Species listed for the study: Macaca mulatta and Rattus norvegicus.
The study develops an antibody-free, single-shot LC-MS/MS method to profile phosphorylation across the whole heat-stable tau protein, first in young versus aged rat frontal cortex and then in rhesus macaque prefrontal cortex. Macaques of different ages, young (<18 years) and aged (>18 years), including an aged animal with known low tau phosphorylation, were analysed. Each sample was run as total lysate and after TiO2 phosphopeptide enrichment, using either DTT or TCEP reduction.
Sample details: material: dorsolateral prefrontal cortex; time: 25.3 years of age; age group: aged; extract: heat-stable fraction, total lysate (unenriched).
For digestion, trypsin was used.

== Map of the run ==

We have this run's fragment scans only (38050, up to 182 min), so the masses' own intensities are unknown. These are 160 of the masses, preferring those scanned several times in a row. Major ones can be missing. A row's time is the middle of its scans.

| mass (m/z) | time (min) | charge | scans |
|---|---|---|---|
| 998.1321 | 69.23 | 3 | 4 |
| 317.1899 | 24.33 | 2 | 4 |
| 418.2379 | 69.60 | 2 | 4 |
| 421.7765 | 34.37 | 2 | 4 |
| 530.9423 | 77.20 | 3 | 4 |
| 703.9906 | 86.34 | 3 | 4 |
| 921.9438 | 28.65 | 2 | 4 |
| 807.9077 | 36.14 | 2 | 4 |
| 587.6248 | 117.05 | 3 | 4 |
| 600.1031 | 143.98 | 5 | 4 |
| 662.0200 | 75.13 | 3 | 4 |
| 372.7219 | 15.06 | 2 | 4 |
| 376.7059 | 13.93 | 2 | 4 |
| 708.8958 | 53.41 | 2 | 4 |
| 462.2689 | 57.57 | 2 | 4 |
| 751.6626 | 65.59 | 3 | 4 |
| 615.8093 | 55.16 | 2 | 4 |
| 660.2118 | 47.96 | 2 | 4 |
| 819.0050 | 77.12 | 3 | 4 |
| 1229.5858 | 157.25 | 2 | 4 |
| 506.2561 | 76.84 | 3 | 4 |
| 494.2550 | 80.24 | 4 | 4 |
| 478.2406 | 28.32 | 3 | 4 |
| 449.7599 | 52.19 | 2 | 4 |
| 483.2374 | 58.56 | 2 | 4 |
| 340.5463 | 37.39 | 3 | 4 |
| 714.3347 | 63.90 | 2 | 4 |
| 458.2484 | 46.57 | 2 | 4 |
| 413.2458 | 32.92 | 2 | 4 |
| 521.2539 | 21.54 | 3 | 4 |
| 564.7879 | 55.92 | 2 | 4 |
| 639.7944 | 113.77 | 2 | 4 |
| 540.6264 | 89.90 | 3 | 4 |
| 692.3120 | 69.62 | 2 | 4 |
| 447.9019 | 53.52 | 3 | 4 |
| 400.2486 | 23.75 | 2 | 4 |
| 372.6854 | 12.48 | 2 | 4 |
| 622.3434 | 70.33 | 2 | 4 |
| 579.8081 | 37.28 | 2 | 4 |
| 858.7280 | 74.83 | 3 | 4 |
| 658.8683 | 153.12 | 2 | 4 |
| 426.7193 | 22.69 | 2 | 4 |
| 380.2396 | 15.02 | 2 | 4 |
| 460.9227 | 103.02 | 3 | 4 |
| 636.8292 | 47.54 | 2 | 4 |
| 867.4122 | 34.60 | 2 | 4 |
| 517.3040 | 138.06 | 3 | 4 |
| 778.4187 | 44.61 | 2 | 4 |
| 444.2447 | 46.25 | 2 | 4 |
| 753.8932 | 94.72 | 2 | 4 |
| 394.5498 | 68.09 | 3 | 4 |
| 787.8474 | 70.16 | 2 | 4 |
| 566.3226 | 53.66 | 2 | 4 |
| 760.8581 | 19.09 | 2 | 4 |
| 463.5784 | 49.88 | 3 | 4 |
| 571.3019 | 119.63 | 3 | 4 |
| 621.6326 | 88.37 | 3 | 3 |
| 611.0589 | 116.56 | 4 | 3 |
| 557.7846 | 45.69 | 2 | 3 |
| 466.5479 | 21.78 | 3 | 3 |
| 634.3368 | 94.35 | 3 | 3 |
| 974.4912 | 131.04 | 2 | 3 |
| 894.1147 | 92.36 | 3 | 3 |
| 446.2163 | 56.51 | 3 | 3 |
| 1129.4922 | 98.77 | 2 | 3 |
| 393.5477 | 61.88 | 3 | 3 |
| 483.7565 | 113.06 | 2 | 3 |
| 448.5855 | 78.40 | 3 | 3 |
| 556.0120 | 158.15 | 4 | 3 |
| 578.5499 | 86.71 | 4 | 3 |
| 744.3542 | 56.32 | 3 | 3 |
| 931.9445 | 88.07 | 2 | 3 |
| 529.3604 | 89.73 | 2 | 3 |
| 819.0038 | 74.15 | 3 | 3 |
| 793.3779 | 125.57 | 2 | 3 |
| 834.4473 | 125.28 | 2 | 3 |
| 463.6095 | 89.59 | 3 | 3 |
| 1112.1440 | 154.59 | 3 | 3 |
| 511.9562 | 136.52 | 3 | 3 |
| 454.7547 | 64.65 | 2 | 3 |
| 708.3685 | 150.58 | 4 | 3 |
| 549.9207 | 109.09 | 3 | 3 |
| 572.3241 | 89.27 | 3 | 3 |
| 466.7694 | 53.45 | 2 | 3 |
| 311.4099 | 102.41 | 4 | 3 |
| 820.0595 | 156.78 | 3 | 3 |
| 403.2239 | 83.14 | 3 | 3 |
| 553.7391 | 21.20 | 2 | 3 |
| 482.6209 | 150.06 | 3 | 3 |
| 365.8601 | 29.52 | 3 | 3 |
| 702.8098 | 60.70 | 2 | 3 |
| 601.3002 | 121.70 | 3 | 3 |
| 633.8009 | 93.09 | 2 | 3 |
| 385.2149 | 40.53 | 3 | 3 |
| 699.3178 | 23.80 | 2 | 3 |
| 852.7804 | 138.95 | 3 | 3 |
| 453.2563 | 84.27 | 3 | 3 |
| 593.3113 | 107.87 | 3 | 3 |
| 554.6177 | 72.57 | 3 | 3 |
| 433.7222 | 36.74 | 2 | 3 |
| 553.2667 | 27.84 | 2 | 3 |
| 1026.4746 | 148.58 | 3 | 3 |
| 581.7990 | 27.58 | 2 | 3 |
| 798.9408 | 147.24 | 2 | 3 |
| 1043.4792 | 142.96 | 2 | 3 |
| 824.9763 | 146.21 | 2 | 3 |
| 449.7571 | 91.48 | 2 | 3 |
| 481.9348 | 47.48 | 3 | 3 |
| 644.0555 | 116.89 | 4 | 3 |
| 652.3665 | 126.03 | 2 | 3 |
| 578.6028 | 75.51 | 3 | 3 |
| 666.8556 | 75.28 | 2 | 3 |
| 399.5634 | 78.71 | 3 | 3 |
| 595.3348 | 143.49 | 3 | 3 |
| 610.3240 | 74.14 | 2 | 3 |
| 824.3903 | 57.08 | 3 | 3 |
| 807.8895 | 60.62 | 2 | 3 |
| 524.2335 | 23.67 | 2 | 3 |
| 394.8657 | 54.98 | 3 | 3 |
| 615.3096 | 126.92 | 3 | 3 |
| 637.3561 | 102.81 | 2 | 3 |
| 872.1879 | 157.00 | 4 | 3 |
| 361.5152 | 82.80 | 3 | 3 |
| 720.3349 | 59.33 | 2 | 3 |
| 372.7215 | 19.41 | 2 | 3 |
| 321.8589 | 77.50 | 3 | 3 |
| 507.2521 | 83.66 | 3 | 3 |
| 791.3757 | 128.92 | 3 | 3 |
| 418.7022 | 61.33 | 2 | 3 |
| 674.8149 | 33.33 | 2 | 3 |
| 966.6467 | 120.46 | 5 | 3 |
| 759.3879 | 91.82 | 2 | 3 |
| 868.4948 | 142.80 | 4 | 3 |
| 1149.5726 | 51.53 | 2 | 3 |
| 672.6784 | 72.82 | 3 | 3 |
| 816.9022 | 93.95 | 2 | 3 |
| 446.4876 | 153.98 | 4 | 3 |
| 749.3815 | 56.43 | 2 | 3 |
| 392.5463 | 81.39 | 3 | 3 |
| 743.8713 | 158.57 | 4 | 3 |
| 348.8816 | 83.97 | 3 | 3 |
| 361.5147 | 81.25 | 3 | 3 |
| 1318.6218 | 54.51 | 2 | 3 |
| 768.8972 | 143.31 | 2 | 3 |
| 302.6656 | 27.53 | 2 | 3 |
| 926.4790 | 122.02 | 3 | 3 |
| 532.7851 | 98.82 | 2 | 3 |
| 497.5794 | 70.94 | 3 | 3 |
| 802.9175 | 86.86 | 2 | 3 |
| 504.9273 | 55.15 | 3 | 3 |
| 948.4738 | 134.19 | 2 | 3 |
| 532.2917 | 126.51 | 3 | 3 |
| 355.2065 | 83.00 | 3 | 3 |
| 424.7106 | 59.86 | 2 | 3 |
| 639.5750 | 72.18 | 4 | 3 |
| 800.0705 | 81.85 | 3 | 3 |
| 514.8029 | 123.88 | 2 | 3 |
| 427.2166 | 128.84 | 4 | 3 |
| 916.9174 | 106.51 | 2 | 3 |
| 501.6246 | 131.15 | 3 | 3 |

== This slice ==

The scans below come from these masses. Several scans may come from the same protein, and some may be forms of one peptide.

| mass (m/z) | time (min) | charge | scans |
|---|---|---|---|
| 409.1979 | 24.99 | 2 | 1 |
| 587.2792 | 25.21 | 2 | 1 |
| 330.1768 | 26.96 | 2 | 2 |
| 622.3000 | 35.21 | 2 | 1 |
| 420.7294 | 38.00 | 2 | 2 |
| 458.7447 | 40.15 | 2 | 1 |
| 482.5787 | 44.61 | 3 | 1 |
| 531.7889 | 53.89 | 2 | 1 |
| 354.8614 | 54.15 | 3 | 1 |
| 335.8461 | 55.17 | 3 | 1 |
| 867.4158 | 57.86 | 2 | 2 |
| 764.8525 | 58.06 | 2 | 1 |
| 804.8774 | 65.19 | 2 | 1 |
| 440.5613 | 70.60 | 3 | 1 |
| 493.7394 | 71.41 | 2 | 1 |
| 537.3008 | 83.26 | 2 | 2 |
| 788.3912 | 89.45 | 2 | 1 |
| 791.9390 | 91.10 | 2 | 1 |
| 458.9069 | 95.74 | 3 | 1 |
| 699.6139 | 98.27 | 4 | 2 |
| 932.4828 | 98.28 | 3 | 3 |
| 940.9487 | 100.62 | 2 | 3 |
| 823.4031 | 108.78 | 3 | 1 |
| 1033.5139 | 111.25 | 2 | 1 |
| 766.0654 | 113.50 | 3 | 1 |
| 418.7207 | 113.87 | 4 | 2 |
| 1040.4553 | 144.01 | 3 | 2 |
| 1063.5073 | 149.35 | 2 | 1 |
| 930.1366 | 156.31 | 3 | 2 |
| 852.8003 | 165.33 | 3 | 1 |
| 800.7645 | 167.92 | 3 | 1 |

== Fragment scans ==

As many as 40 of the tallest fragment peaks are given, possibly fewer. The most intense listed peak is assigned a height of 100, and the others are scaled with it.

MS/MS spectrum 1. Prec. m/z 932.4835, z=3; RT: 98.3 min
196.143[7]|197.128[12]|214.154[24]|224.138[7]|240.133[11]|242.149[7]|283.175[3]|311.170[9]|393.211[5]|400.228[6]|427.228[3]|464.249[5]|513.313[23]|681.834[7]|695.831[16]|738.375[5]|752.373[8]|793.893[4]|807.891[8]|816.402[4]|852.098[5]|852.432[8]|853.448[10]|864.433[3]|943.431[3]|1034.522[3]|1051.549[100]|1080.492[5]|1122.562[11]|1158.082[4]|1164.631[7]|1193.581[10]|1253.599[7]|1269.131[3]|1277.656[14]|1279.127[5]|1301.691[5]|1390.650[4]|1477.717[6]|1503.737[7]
Leading candidate: QLPAAAPDKTEVTGDHIPTPQDLPQR (0.90)
Annotation: 400.228: y(3); 513.313: y(4); 853.448: y(7); 427.228: y(7)^2; 1051.549: y(9); 1164.631: y(10); 1301.691: y(11); 1158.082: y(21)^2; 852.098: y(24)^3; 242.149: b(2); 816.402: b(16)^2; 1034.522: y(9)-NH3; 1269.131: y(24)-NH3^2; 224.138: b(2)-H2O; 393.211: b(4)-NH3; 464.249: b(5)-NH3; 1477.717: b(15)-NH3; 807.891: b(16)-NH3^2; 864.433: b(17)-NH3^2; 214.154: a(2); 240.133: internal PAA; 311.170: internal PAAA; 852.432: y(24)^3 iso1

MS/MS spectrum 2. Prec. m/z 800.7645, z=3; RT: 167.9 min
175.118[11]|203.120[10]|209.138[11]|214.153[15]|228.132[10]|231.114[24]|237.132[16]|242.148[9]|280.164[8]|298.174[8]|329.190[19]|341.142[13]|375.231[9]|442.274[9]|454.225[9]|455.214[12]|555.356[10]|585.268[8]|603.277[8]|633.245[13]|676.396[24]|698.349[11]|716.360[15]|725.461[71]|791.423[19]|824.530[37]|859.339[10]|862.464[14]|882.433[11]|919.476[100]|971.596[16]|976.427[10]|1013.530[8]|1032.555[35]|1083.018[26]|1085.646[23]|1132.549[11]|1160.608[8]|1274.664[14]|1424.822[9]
Leading candidate: QLTEMLPSILNQLGADSLTSLR (0.99)
Annotation: 175.118: y(1); 375.231: y(3); 676.396: y(6); 791.423: y(7); 862.464: y(8); 919.476: y(9); 1032.555: y(10); 1160.608: y(11); 1274.664: y(12); 242.148: b(2); 603.277: b(5); 716.360: b(6); 1013.530: b(9); 454.225: b(4)-H2O; 455.214: b(4)-NH3; 585.268: b(5)-H2O; 698.349: b(6)-H2O; 882.433: b(8)-H2O; 214.153: a(2); 228.132: internal LN; 280.164: internal LPS-H2O; 298.174: internal LPS

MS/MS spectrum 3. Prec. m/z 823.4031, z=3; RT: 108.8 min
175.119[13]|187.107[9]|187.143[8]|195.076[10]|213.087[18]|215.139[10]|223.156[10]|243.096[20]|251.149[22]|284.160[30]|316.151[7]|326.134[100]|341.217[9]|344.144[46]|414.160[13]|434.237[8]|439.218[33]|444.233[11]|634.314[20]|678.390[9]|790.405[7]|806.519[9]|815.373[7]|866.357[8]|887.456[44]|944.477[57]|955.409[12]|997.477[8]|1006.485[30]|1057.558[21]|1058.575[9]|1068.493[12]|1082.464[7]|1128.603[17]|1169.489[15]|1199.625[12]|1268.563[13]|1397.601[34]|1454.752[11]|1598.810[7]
Leading candidate: (+42.01)-AETLPGSGDSGPGTAALGPGVAETGTR (0.99)
Annotation: 175.119: y(1); 434.237: y(4); 634.314: y(6); 790.405: y(8); 887.456: y(9); 444.233: y(9)^2; 944.477: y(10); 1057.558: y(11); 1128.603: y(12); 1199.625: y(13); 1454.752: y(16); 1598.810: y(18); 1006.485: y(23)^2; 243.096: b(2); 344.144: b(3); 997.477: y(23)-H2O^2; 326.134: b(3)-H2O; 439.218: b(4)-H2O; 316.151: a(3); 187.143: internal TL-CO; 215.139: internal TL; 414.160: internal PGSGD

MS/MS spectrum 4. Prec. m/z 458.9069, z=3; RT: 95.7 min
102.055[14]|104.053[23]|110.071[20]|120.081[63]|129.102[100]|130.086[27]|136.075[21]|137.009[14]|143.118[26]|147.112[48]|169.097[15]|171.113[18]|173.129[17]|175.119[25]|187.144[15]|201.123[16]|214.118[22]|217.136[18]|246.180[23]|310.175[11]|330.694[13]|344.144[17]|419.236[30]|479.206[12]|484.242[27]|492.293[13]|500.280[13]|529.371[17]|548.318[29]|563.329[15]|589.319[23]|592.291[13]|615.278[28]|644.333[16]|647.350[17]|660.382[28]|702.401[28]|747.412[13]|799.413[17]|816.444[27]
Leading candidate: KVNTGFLMSSYK (0.99)
Annotation: 147.112: y(1); 310.175: y(2); 484.242: y(4); 615.278: y(5); 500.280: b(5); 647.350: b(6); 129.102: y(1)-H2O; 130.086: y(1)-NH3; 104.053: imm(M); 120.081: imm(F); 136.075: imm(Y)
Looks chimeric with: GLSPALGFR, charge 2, m/z 459.26; its peaks: 171.113: b(2); 175.119: y(1); 492.293: y(4); 563.329: y(5); 660.382: y(6); 747.412: y(7)

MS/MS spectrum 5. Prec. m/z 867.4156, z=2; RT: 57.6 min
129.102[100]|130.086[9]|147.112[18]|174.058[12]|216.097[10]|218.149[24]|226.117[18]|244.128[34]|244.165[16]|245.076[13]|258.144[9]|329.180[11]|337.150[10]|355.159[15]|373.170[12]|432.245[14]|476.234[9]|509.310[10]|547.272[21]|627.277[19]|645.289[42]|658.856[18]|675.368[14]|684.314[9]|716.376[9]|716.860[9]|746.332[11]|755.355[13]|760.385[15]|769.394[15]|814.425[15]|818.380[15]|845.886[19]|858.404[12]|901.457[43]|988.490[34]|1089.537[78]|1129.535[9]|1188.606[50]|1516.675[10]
Leading candidate: (+42.01)-MEDKVTSPEKAEEAK (0.99)
Annotation: 147.112: y(1); 218.149: y(2); 476.234: y(4); 547.272: y(5); 675.368: y(6); 901.457: y(8); 988.490: y(9); 1089.537: y(10); 1188.606: y(11); 658.856: y(12)^2; 174.058: b(1); 645.289: b(5); 746.332: b(6); 1516.675: b(13); 129.102: y(1)-H2O; 130.086: y(1)-NH3; 329.180: y(3)-H2O; 627.277: b(5)-H2O; 858.404: parent-H2O^2; 244.128: internal DK; 245.076: internal ED; 258.144: internal EK; 355.159: internal EDK-H2O; 373.170: internal EDK; 684.314: internal PEKAEE

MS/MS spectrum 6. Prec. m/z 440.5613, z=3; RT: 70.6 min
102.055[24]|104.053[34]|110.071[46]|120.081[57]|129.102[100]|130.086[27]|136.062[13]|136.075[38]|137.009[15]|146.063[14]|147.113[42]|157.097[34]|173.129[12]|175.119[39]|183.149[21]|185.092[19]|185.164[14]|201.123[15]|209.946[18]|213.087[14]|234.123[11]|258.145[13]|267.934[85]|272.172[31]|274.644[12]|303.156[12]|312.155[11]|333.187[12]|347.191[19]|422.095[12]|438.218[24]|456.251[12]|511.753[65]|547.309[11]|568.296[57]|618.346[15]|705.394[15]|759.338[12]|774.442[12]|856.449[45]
Leading candidate: SPLFVGDRDSAR (0.90)
Annotation: 175.119: y(1); 333.187: y(3); 438.218: y(8)^2; 511.753: y(9)^2; 568.296: y(10)^2; 185.092: b(2); 759.338: y(7)-NH3; 157.097: a(2); 120.081: imm(F)

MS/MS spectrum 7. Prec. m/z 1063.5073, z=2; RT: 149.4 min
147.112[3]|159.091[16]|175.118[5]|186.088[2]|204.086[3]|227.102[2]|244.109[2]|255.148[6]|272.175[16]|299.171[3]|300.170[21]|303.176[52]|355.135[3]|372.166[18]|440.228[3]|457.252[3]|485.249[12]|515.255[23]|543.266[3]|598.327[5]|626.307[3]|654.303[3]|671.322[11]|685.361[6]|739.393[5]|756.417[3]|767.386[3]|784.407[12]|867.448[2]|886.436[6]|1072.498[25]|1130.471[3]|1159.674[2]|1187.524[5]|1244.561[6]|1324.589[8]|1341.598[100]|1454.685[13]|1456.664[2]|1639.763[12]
Leading candidate: WLWGQLPGDGENSGLPDQR isolated at M+1 (0.99)
Annotation: 175.118: y(1); 303.176: y(2); 515.255: y(4); 685.361: y(6); 886.436: y(8); 1072.498: y(10); 1187.524: y(11); 1341.598: y(13); 1454.685: y(14); 1639.763: y(16); 300.170: b(2); 543.266: b(4); 671.322: b(5); 784.407: b(6); 654.303: b(5)-NH3; 767.386: b(6)-NH3; 272.175: a(2); 756.417: a(6); 186.088: internal GQ; 244.109: internal WG; 299.171: internal GQL; 372.166: internal WGQ; 485.249: internal LWGQ; 159.091: imm(W)

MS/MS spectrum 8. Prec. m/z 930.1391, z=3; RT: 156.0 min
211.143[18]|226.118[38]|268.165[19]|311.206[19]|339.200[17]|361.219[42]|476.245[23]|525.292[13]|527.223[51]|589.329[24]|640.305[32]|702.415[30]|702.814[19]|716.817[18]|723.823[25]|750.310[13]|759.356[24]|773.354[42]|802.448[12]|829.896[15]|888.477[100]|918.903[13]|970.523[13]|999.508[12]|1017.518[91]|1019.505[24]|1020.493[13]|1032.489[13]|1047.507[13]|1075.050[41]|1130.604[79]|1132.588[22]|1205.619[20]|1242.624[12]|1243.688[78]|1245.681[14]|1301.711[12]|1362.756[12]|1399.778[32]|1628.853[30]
Leading candidate: LPGAWDPSAHQGGDGVLLEGELIDVSR (0.99)
Annotation: 361.219: y(3); 476.245: y(4); 589.329: y(5); 702.415: y(6); 888.477: y(8); 1017.518: y(9); 1130.604: y(10); 1243.688: y(11); 1399.778: y(13); 1628.853: y(16); 1075.050: y(21)^2; 211.143: b(2); 268.165: b(3); 339.200: b(4); 640.305: b(6); 1032.489: b(10); 723.823: b(15)^2; 773.354: b(16)^2; 829.896: b(17)^2; 999.508: y(9)-H2O; 311.206: a(4); 226.118: internal PGA; 527.223: internal PGAWD

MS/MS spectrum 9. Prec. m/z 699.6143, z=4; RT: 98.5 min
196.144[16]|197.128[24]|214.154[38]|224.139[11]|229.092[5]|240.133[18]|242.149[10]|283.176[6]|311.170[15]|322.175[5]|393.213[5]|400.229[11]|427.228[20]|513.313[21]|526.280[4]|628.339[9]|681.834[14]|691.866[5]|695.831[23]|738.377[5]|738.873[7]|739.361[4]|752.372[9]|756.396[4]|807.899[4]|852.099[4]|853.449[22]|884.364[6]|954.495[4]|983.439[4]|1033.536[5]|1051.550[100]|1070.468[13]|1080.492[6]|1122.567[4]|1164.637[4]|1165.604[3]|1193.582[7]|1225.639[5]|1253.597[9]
The same neutral mass as scan 1, in a different charge state and at about the same time. Recurring here: scan 1's b(2), y(3), y(4), y(7), y(7)^2, y(9), y(10) and y(24)^3.
Leading candidate: QLPAAAPDKTEVTGDHIPTPQDLPQR (0.90)
Annotation: 400.229: y(3); 513.313: y(4); 628.339: y(5); 756.396: y(6); 853.449: y(7); 427.228: y(7)^2; 954.495: y(8); 1051.550: y(9); 526.280: y(9)^2; 1164.637: y(10); 852.099: y(24)^3; 242.149: b(2); 1122.567: b(11); 1033.536: y(9)-H2O; 224.139: b(2)-H2O; 322.175: b(3)-NH3; 393.213: b(4)-NH3; 738.873: b(15)-H2O^2; 214.154: a(2); 240.133: internal PAA; 311.170: internal PAAA

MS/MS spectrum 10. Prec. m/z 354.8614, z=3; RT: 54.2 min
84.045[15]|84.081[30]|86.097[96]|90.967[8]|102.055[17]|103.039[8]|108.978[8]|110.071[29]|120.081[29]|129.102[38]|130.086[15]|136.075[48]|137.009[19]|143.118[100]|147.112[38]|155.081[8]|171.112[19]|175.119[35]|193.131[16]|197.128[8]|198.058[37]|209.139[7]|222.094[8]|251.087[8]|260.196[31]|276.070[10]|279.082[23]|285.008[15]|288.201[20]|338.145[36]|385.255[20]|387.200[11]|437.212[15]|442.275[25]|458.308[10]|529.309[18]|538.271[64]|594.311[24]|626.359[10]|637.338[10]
Leading candidate: AEHVPSGPLR (0.99)
Annotation: 175.119: y(1); 288.201: y(2); 385.255: y(3); 193.131: y(3)^2; 442.275: y(4); 529.309: y(5); 626.359: y(6); 338.145: b(3); 437.212: b(4); 84.045: imm(E-H2O); 86.097: imm(L/I); 102.055: imm(E); 110.071: imm(H)

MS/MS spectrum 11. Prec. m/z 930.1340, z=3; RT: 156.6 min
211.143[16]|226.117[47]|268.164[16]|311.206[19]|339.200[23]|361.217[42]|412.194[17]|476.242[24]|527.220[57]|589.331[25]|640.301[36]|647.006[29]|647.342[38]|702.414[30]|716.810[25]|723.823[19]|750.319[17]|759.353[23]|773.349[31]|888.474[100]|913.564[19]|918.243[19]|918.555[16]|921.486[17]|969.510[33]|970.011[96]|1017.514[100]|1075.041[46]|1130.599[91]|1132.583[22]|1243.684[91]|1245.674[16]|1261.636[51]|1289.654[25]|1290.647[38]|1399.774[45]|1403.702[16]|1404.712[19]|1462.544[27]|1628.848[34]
Same precursor as scan 8. Shared peaks include that scan's y(6), y(8), y(9), y(10), y(11), y(13), y(16) and y(21)^2.
Leading candidate: LPGAWDPSAHQGGDGVLLEGELIDVSR (0.99)
Annotation: 361.217: y(3); 476.242: y(4); 589.331: y(5); 702.414: y(6); 888.474: y(8); 1017.514: y(9); 1130.599: y(10); 1243.684: y(11); 1399.774: y(13); 1628.848: y(16); 1075.041: y(21)^2; 211.143: b(2); 268.164: b(3); 339.200: b(4); 640.301: b(6); 723.823: b(15)^2; 773.349: b(16)^2; 311.206: a(4); 226.117: internal PGA; 412.194: internal PGAW; 527.220: internal PGAWD

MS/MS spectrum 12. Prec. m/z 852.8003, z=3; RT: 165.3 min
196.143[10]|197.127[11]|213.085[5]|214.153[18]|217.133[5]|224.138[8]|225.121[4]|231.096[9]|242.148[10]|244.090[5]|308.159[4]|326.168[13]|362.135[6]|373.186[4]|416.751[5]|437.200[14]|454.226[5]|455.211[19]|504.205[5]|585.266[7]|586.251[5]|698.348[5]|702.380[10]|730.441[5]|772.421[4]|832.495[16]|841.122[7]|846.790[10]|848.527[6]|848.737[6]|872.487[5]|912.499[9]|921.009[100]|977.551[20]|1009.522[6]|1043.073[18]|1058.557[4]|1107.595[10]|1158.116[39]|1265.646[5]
Leading candidate: QLTEMLPSILNQLGADSLTSLRR (0.90)
Annotation: 832.495: y(7); 416.751: y(7)^2; 772.421: y(14)^2; 872.487: y(16)^2; 921.009: y(17)^2; 977.551: y(18)^2; 1043.073: y(19)^2; 1107.595: y(20)^2; 1158.116: y(21)^2; 242.148: b(2); 1058.557: y(10)-NH3; 912.499: y(17)-NH3^2; 224.138: b(2)-H2O; 225.121: b(2)-NH3; 326.168: b(3)-NH3; 454.226: b(4)-H2O; 455.211: b(4)-NH3; 585.266: b(5)-H2O; 586.251: b(5)-NH3; 698.348: b(6)-H2O; 214.153: a(2); 846.790: parent-H2O^3; 213.085: internal TE-H2O; 231.096: internal TE; 244.090: internal GAD; 362.135: internal TEM

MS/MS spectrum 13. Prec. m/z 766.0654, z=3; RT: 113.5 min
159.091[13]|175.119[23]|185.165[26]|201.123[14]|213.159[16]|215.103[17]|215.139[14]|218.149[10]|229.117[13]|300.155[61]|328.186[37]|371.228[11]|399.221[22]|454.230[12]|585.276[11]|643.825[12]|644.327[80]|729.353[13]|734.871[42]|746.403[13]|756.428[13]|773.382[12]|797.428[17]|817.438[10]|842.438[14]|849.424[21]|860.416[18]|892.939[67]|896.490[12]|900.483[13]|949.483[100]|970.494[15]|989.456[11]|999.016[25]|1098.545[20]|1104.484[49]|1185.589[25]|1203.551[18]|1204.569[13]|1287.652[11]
Leading candidate: ADLVLSTQPGREEGSPLELER (0.90)
Annotation: 175.119: y(1); 756.428: y(6); 900.483: y(8); 734.871: y(13)^2; 849.424: y(15)^2; 892.939: y(16)^2; 949.483: y(17)^2; 999.016: y(18)^2; 300.155: b(3); 399.221: b(4); 371.228: a(4); 185.165: internal LV-CO; 201.123: internal LS; 213.159: internal LV; 229.117: internal DL; 328.186: internal DLV

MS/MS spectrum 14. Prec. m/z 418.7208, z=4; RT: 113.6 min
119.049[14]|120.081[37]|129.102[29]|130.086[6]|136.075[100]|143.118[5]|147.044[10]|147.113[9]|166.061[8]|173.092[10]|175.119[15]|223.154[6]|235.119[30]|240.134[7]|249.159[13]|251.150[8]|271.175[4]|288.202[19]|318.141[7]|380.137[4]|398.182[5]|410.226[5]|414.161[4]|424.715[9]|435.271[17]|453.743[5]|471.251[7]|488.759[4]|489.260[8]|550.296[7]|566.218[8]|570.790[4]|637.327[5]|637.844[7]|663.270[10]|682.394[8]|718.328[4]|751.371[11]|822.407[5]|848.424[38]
Leading candidate: YPHLGQKPGGSDFLR (0.99)
Annotation: 175.119: y(1); 288.202: y(2); 435.271: y(3); 550.296: y(4); 637.327: y(5); 751.371: y(7); 848.424: y(8); 424.715: y(8)^2; 488.759: y(9)^2; 637.844: y(12)^2; 471.251: y(13)^3; 398.182: b(3); 271.175: y(2)-NH3; 223.154: internal HL-CO; 235.119: internal PH; 251.150: internal HL; 414.161: internal PGGSD; 120.081: imm(F); 136.075: imm(Y)

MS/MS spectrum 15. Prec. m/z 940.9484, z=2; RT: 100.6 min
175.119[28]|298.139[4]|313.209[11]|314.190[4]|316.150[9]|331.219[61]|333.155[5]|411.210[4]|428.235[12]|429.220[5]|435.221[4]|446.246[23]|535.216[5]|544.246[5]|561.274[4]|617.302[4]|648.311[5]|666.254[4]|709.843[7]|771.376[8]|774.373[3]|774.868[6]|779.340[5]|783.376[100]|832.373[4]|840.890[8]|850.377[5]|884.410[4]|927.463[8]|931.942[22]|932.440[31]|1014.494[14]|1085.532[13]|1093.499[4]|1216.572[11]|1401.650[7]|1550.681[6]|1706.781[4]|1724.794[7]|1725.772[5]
Leading candidate: ISDFGQMASGVNIDDRR (0.75)
Annotation: 175.119: y(1); 331.219: y(2); 446.246: y(3); 561.274: y(4); 617.302: y(11)^2; 709.843: y(13)^2; 783.376: y(14)^2; 840.890: y(15)^2; 884.410: y(16)^2; 316.150: b(3); 779.340: b(7); 850.377: b(8); 1093.499: b(11); 1550.681: b(15); 1706.781: b(16); 313.209: y(2)-H2O; 314.190: y(2)-NH3; 428.235: y(3)-H2O; 429.220: y(3)-NH3; 544.246: y(4)-NH3; 771.376: y(6)-NH3; 927.463: y(8)-NH3; 1014.494: y(9)-NH3; 1085.532: y(10)-NH3; 1216.572: y(11)-NH3; 1401.650: y(13)-NH3; 774.373: y(14)-H2O^2; 774.868: y(14)-NH3^2; 298.139: b(3)-H2O; 832.373: b(8)-H2O; 931.942: parent-H2O^2; 932.440: parent-NH3^2; 333.155: internal FGQ

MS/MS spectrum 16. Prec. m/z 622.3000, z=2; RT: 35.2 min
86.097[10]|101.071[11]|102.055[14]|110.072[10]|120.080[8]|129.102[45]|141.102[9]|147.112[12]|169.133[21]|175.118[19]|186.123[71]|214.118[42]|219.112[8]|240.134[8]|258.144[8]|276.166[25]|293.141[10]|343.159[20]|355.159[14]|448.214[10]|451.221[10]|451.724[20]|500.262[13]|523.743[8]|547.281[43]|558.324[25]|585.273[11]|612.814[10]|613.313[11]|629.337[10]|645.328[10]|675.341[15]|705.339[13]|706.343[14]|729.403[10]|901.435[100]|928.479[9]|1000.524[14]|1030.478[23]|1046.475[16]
Leading candidate: NVEPEQPSTSR (0.99)
Annotation: 175.118: y(1); 547.281: y(5); 675.341: y(6); 901.435: y(8); 451.221: y(8)^2; 1030.478: y(9); 214.118: b(2); 343.159: b(3); 186.123: a(2); 355.159: internal PEQ; 101.071: imm(Q); 102.055: imm(E)

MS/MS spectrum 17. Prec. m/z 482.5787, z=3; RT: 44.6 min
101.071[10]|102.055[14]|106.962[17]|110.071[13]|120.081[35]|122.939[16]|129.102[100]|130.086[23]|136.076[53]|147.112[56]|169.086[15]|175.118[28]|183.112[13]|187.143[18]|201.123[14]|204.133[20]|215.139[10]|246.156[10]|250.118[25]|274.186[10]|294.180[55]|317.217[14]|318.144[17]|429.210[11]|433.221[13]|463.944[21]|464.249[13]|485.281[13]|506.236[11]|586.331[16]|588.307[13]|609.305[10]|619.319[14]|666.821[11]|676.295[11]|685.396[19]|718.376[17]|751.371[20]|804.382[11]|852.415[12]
Leading candidate: LDGLDKDGEKEAR (0.90)
Annotation: 175.118: y(1); 246.156: y(2); 804.382: y(7); 609.305: y(11)^2; 666.821: y(12)^2; 485.281: y(4)-H2O; 201.123: a(2); 102.055: imm(E)

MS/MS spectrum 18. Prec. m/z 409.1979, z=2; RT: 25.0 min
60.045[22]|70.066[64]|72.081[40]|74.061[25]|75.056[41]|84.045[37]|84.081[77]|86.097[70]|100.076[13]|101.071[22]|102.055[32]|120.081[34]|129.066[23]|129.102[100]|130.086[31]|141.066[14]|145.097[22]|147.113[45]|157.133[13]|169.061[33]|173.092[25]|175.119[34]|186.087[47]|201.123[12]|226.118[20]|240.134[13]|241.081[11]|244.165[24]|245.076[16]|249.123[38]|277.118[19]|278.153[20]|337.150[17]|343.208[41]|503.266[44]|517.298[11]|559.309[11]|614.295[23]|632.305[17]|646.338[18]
Leading candidate: GQEPQMK (0.98)
Annotation: 147.113: y(1); 278.153: y(2); 503.266: y(4); 632.305: y(5); 186.087: b(2); 129.102: y(1)-H2O; 130.086: y(1)-NH3; 614.295: y(5)-H2O; 169.061: b(2)-NH3; 70.066: imm(P); 84.045: imm(E-H2O); 84.081: imm(K-NH3); 101.071: imm(Q); 102.055: imm(E)

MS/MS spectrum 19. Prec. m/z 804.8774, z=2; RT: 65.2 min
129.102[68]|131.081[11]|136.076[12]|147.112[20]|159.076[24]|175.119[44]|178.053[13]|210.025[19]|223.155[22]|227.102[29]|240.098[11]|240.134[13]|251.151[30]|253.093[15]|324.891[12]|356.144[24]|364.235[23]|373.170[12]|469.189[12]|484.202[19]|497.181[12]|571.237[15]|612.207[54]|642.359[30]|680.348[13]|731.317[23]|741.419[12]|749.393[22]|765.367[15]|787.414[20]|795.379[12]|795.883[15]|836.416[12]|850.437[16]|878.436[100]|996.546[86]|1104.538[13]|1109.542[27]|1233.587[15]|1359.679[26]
Leading candidate: LHLAENAEPEEQSAA (0.90)
Annotation: 731.317: y(7); 251.151: b(2); 364.235: b(3); 749.393: b(7); 878.436: b(8); 1104.538: b(10); 1233.587: b(11); 223.155: a(2); 850.437: a(8); 795.883: parent-H2O^2; 356.144: internal EPE; 484.202: internal PEEQ; 571.237: internal PEEQS

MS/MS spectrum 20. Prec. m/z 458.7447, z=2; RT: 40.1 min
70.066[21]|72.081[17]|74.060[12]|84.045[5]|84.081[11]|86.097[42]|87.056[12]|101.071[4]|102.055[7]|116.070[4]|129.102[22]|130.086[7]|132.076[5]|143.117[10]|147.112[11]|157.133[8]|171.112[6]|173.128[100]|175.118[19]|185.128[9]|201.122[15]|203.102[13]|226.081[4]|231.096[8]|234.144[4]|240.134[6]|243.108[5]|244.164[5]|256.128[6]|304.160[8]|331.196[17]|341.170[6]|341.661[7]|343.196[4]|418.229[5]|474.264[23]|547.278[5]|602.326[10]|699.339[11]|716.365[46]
Leading candidate: SINQGLER (0.99)
Annotation: 175.118: y(1); 304.160: y(2); 474.264: y(4); 602.326: y(5); 716.365: y(6); 201.122: b(2); 699.339: y(6)-NH3; 173.128: a(2); 143.117: internal GL-CO; 171.112: internal GL; 243.108: internal NQ; 84.045: imm(E-H2O); 86.097: imm(L/I); 87.056: imm(N); 101.071: imm(Q); 102.055: imm(E)

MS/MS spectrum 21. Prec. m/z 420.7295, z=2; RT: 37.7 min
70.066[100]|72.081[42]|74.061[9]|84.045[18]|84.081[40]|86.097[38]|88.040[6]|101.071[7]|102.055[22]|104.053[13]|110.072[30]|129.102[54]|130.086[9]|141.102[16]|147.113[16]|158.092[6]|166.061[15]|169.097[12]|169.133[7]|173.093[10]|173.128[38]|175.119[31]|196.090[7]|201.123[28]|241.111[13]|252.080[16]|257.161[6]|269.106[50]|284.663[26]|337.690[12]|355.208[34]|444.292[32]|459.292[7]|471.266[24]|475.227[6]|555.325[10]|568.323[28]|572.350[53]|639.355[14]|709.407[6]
Leading candidate: MHQGIVR (0.99)
Annotation: 175.119: y(1); 444.292: y(4); 572.350: y(5); 709.407: y(6); 355.208: y(6)^2; 269.106: b(2); 158.092: y(1)-NH3; 257.161: y(2)-NH3; 555.325: y(5)-NH3; 241.111: a(2); 72.081: imm(V); 84.045: imm(Q-NH3); 86.097: imm(L/I); 101.071: imm(Q); 104.053: imm(M); 110.072: imm(H)

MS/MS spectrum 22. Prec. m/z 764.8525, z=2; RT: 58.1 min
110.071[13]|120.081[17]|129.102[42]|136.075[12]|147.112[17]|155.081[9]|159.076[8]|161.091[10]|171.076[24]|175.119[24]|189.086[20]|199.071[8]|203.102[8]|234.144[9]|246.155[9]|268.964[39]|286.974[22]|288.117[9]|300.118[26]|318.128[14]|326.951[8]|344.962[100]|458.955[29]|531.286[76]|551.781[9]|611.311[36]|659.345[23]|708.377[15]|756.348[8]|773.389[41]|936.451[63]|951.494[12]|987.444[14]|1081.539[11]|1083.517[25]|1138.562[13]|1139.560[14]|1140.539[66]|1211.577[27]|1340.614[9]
Leading candidate: TSEAGFYNQPTSAR (0.99)
Annotation: 175.119: y(1); 246.155: y(2); 531.286: y(5); 659.345: y(6); 773.389: y(7); 936.451: y(8); 1083.517: y(9); 1140.539: y(10); 1211.577: y(11); 1340.614: y(12); 189.086: b(2); 318.128: b(3); 171.076: b(2)-H2O; 300.118: b(3)-H2O; 161.091: a(2); 159.076: internal SA; 288.117: internal SEA; 120.081: imm(F); 136.075: imm(Y)

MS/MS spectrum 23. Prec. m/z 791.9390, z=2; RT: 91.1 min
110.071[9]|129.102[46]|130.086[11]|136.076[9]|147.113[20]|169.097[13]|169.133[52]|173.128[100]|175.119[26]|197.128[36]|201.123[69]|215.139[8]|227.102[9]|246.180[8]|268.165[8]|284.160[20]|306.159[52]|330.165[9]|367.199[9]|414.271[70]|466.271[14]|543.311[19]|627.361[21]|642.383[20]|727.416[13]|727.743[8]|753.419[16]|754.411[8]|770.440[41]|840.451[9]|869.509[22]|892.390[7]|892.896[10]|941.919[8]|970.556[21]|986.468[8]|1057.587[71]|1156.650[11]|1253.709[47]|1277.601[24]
Leading candidate: SLEPVSTVQVEPAVK (0.99)
Annotation: 147.113: y(1); 246.180: y(2); 414.271: y(4); 543.311: y(5); 642.383: y(6); 770.440: y(7); 869.509: y(8); 970.556: y(9); 1057.587: y(10); 1156.650: y(11); 1253.709: y(12); 627.361: y(12)^2; 201.123: b(2); 330.165: b(3); 129.102: y(1)-H2O; 130.086: y(1)-NH3; 753.419: y(7)-NH3; 173.128: a(2); 169.097: internal PA; 169.133: internal PV-CO; 197.128: internal PV; 227.102: internal EP; 268.165: internal PAV; 284.160: internal PVS

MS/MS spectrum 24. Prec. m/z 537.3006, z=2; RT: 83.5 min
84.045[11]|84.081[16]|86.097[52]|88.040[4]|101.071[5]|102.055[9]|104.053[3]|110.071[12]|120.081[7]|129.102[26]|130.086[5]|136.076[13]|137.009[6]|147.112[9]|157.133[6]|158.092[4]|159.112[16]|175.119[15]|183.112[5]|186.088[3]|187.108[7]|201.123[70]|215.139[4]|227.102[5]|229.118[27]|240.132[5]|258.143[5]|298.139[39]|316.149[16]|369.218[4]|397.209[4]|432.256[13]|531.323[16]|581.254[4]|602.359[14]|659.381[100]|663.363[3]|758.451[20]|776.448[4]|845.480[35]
Leading candidate: DLSVGAVSAVR (0.99)
Annotation: 175.119: y(1); 432.256: y(4); 531.323: y(5); 602.359: y(6); 659.381: y(7); 758.451: y(8); 845.480: y(9); 229.118: b(2); 316.149: b(3); 158.092: y(1)-NH3; 298.139: b(3)-H2O; 397.209: b(4)-H2O; 88.040: a(1); 201.123: a(2); 159.112: internal SV-CO; 187.108: internal SV; 240.132: internal AVS-H2O; 258.143: internal AVS; 86.097: imm(L/I)

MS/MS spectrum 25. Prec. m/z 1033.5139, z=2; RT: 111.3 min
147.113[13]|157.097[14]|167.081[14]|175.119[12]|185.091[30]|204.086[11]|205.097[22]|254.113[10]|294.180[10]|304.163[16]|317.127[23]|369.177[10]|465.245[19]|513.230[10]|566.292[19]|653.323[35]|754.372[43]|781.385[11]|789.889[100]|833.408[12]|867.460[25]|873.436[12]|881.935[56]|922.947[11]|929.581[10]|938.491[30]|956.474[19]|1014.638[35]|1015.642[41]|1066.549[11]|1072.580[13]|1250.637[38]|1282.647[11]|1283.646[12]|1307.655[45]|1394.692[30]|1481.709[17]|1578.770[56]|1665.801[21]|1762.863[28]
Leading candidate: FGVPSPSSGPSQALTSTGNFK (0.99)
Annotation: 147.113: y(1); 294.180: y(2); 465.245: y(4); 566.292: y(5); 653.323: y(6); 754.372: y(7); 867.460: y(8); 938.491: y(9); 1066.549: y(10); 1250.637: y(12); 1307.655: y(13); 1394.692: y(14); 1481.709: y(15); 1578.770: y(16); 789.889: y(16)^2; 1665.801: y(17); 833.408: y(17)^2; 1762.863: y(18); 881.935: y(18)^2; 205.097: b(2); 304.163: b(3); 922.947: y(19)-NH3^2; 157.097: internal GV; 167.081: internal PS-H2O; 185.091: internal PS; 369.177: internal PSPS; 513.230: internal PSPSSG

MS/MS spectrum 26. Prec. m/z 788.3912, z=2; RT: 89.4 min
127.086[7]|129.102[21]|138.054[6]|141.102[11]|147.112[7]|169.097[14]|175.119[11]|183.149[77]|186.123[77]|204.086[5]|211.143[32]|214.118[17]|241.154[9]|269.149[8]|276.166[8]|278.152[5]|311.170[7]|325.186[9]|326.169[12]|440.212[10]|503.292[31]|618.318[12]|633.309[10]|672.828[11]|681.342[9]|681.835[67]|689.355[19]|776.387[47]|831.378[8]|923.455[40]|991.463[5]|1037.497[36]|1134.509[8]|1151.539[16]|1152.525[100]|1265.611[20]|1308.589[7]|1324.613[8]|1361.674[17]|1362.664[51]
Leading candidate: NVPLN(+0.98)NFSADQVTR (0.95)
Annotation: 175.119: y(1); 276.166: y(2); 503.292: y(4); 618.318: y(5); 689.355: y(6); 776.387: y(7); 923.455: y(8); 1037.497: y(9); 1152.525: y(10); 1265.611: y(11); 633.309: y(11)^2; 1362.664: y(12); 681.835: y(12)^2; 214.118: b(2); 311.170: b(3); 1134.509: y(10)-H2O; 672.828: y(12)-H2O^2; 186.123: a(2); 183.149: internal PL-CO; 211.143: internal PL; 326.169: internal PLN(+0.98); 440.212: internal PLN(+0.98)N

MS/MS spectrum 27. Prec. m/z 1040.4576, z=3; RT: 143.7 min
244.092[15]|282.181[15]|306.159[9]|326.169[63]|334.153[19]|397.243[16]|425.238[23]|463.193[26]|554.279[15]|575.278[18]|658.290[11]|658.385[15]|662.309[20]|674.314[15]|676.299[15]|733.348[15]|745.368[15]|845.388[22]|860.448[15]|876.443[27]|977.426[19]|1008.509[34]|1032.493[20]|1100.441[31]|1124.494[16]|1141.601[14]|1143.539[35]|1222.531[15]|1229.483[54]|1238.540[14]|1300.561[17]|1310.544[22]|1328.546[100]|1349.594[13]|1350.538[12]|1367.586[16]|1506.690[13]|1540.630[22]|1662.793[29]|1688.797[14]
Leading candidate: APLATGEDDDDEVPDLVENFDEASKNEAN (0.90)
Annotation: 575.278: y(5); 662.309: y(6); 733.348: y(7); 977.426: y(9); 1124.494: y(10); 1238.540: y(11); 1367.586: y(12); 282.181: b(3); 1100.441: b(11); 1229.483: b(12); 1328.546: b(13); 1540.630: b(15); 1350.538: y(12)-NH3; 1310.544: b(13)-H2O; 1300.561: a(13); 244.092: internal EN; 326.169: internal EVP; 425.238: internal VPDL; 554.279: internal PDLVE

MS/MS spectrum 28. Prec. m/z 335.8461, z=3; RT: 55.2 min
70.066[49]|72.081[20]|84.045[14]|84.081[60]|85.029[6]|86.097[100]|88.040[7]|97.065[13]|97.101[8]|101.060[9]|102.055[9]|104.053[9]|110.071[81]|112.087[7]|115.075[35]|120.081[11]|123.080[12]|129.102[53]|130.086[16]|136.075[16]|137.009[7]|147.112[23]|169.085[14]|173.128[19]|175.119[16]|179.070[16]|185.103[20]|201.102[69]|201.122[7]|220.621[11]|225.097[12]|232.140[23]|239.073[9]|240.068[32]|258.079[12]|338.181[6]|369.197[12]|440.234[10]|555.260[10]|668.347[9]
Leading candidate: HSILDAHGR (0.99)
Annotation: 175.119: y(1); 232.140: y(2); 369.197: y(3); 185.103: y(3)^2; 440.234: y(4); 220.621: y(4)^2; 555.260: y(5); 668.347: y(6); 225.097: b(2); 338.181: b(3); 86.097: imm(L/I); 88.040: imm(D); 110.071: imm(H); 112.087: imm(R-NH3)

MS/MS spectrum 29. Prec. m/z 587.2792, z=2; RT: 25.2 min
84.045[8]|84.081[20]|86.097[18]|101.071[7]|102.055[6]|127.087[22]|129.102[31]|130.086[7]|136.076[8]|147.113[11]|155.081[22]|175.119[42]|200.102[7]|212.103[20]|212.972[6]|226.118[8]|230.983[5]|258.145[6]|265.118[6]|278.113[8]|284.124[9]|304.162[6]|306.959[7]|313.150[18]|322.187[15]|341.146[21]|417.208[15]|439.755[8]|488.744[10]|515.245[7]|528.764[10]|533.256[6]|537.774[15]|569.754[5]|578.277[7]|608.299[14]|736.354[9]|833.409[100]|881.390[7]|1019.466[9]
Leading candidate: GPGEPQSTSASR (0.99)
Annotation: 175.119: y(1); 608.299: y(6); 736.354: y(7); 833.409: y(8); 417.208: y(8)^2; 1019.466: y(10); 155.081: b(2); 212.103: b(3); 341.146: b(4); 127.087: a(2); 313.150: a(4); 578.277: parent-H2O^2; 226.118: internal PQ; 284.124: internal PGE; 84.045: imm(E-H2O); 101.071: imm(Q); 102.055: imm(E)

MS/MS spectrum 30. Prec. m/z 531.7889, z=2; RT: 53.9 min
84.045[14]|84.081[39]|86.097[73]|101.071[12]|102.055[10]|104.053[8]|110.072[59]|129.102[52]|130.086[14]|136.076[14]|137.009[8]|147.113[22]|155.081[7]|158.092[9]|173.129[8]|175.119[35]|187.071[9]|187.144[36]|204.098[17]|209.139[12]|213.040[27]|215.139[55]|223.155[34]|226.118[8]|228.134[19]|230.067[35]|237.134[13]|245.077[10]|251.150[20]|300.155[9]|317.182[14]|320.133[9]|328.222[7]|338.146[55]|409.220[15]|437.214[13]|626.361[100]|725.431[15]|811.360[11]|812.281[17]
Same neutral mass as scan 10, at another charge and at about the same time. The peaks in common include that scan's b(3), b(4), y(1) and y(6).
Leading candidate: AEHVPSGPLR (0.90)
Annotation: 175.119: y(1); 626.361: y(6); 725.431: y(7); 338.146: b(3); 437.214: b(4); 158.092: y(1)-NH3; 320.133: b(3)-H2O; 409.220: a(4); 84.045: imm(E-H2O); 86.097: imm(L/I); 102.055: imm(E); 110.072: imm(H)

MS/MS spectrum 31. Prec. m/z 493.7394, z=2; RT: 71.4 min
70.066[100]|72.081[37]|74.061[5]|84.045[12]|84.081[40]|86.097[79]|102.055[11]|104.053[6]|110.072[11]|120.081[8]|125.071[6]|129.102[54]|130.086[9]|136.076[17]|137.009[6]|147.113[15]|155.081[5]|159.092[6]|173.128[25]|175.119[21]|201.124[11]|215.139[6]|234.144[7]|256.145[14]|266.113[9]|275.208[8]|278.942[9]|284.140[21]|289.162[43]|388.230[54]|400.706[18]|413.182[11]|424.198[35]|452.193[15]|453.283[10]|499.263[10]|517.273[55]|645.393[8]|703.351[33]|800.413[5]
Leading candidate: EGPWEVGGR (0.99)
Annotation: 175.119: y(1); 289.162: y(3); 388.230: y(4); 517.273: y(5); 703.351: y(6); 400.706: y(7)^2; 499.263: y(5)-H2O; 266.113: b(3)-H2O; 452.193: b(4)-H2O; 102.055: a(1); 155.081: internal GP; 256.145: internal PW-CO; 284.140: internal PW; 413.182: internal PWE; 70.066: imm(P); 72.081: imm(V); 84.045: imm(E-H2O); 159.092: imm(W)

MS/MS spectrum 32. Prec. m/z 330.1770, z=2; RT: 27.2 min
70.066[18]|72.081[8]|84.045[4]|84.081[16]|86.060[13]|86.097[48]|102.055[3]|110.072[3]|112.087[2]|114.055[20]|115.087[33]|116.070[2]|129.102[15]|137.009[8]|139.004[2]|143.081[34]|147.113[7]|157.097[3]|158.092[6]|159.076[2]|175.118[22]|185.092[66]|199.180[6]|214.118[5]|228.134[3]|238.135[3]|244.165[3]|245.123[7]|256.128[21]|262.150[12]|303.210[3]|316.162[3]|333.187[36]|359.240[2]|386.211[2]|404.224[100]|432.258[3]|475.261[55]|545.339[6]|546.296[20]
Leading candidate: (+42.01)-AAAAASR (0.99)
Annotation: 175.118: y(1); 262.150: y(2); 333.187: y(3); 404.224: y(4); 475.261: y(5); 238.135: y(5)^2; 546.296: y(6); 114.055: b(1); 185.092: b(2); 256.128: b(3); 158.092: y(1)-NH3; 245.123: y(2)-NH3; 316.162: y(3)-NH3; 386.211: y(4)-H2O; 86.060: a(1); 157.097: a(2); 228.134: a(3); 115.087: internal AA-CO; 143.081: internal AA; 159.076: internal AS; 214.118: internal AAA; 112.087: imm(R-NH3)

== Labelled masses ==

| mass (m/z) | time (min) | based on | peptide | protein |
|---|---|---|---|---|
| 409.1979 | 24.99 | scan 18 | GQEPQMK | BTF3 |
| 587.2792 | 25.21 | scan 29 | GPGEPQSTSASR | JCAD |
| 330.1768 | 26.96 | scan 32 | (+42.01)-AAAAASR | NDUFA2 (or a close relative) |
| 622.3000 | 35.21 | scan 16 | NVEPEQPSTSR | AVEN |
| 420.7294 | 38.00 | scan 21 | MHQGIVR | ASRGL1 |
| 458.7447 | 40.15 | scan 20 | SINQGLER | LRPAP1 |
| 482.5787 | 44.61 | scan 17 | LDGLDKDGEKEAR | LRPAP1 |
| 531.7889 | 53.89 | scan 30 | AEHVPSGPLR | BAT2 N-terminal domain-containing protein (G7MFB9) |
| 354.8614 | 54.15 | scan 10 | AEHVPSGPLR | BAT2 N-terminal domain-containing protein (G7MFB9) |
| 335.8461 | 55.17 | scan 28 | HSILDAHGR | ARPIN |
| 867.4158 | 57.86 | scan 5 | (+42.01)-MEDKVTSPEKAEEAK | Arpp19 |
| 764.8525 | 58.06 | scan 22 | TSEAGFYNQPTSAR | JCAD |
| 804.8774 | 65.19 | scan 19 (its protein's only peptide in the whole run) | LHLAENAEPEEQSAA | CCDC28B (rests on one peptide) |
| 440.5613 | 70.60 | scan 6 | SPLFVGDRDSAR | JCAD |
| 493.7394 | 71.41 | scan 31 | EGPWEVGGR | JCAD |
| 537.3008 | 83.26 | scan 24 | DLSVGAVSAVR | ASRGL1 |
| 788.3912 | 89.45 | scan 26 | NVPLN(+0.98)NFSADQVTR | NDUFA2 |
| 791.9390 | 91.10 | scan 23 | SLEPVSTVQVEPAVK | BAT2 N-terminal domain-containing protein (G7MFB9) |
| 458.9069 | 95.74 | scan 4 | KVNTGFLMSSYK | ARPIN |
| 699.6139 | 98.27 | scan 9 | QLPAAAPDKTEVTGDHIPTPQDLPQR | Arpp19 |
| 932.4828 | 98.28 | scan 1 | QLPAAAPDKTEVTGDHIPTPQDLPQR | Arpp19 |
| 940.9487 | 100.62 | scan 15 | ISDFGQMASGVNIDDRR (uncertain) | - |
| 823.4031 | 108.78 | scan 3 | (+42.01)-AETLPGSGDSGPGTAALGPGVAETGTR | Scaffold attachment factor B2 (A0A8J8XLJ0) |
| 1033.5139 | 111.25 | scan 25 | FGVPSPSSGPSQALTSTGNFK | NUP153 |
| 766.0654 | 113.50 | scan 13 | ADLVLSTQPGREEGSPLELER | Amino acid transporter heavy chain SLC3A2 (G7NCR8) |
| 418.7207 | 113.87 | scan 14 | YPHLGQKPGGSDFLR | Arpp19 |
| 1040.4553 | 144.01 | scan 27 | APLATGEDDDDEVPDLVENFDEASKNEAN | BTF3 |
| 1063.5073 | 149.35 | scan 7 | WLWGQLPGDGENSGLPDQR isolated at M+1 | JCAD |
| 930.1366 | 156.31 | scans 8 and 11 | LPGAWDPSAHQGGDGVLLEGELIDVSR | ARPIN |
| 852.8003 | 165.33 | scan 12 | QLTEMLPSILNQLGADSLTSLRR | BTF3 |
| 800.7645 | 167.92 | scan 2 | QLTEMLPSILNQLGADSLTSLR | BTF3 |

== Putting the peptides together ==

- Scans 1, 5, 9 and 14: 3 peptides of cAMP-regulated phosphoprotein 19 (Arpp19, Q712U5, Rattus norvegicus). These scans cover residues 17-31, 36-50 and 76-101 of its 112 residues.
- Scans 2, 12, 18 and 27: 4 peptides of Transcription factor BTF3 (BTF3, I0FHT3). These scans cover residues 40-46, 142-164 and 178-206 of its 206 residues.
- Scans 4, 8, 11 and 28: 3 peptides of Arpin (ARPIN, A0A1D5RGH7). These scans cover residues 20-55 and 90-101 of its 394 residues.
- Scans 6, 7, 22, 29 and 31: 5 peptides of Junctional cadherin 5 associated (JCAD, F7F6K7). These scans cover residues 78-103, 151-159, 499-517 and 1153-1164 of its 1356 residues.
- Scans 10, 23 and 30: 2 peptides of BAT2 N-terminal domain-containing protein (EGK_01965, G7MFB9). These scans cover residues 1106-1120 and 1228-1237 of its 2895 residues.
- Scans 17 and 20: 2 peptides of Alpha-2-macroglobulin receptor-associated protein (LRPAP1, A0A5F7ZYE4). These scans cover residues 156-168 and 288-295 of its 415 residues.
- Scans 21 and 24: 2 peptides of Isoaspartyl peptidase/L-asparaginase (ASRGL1, F6SYY2). These scans cover residues 23-29 and 86-96 of its 308 residues.
- Scans 26 and 32: 2 peptides of NADH dehydrogenase [ubiquinone] 1 alpha subcomplex subunit 2 (NDUFA2, H9EV74). These scans cover residues 2-8 and 76-89 of its 99 residues. 1 of the peptides could also come from a close relative.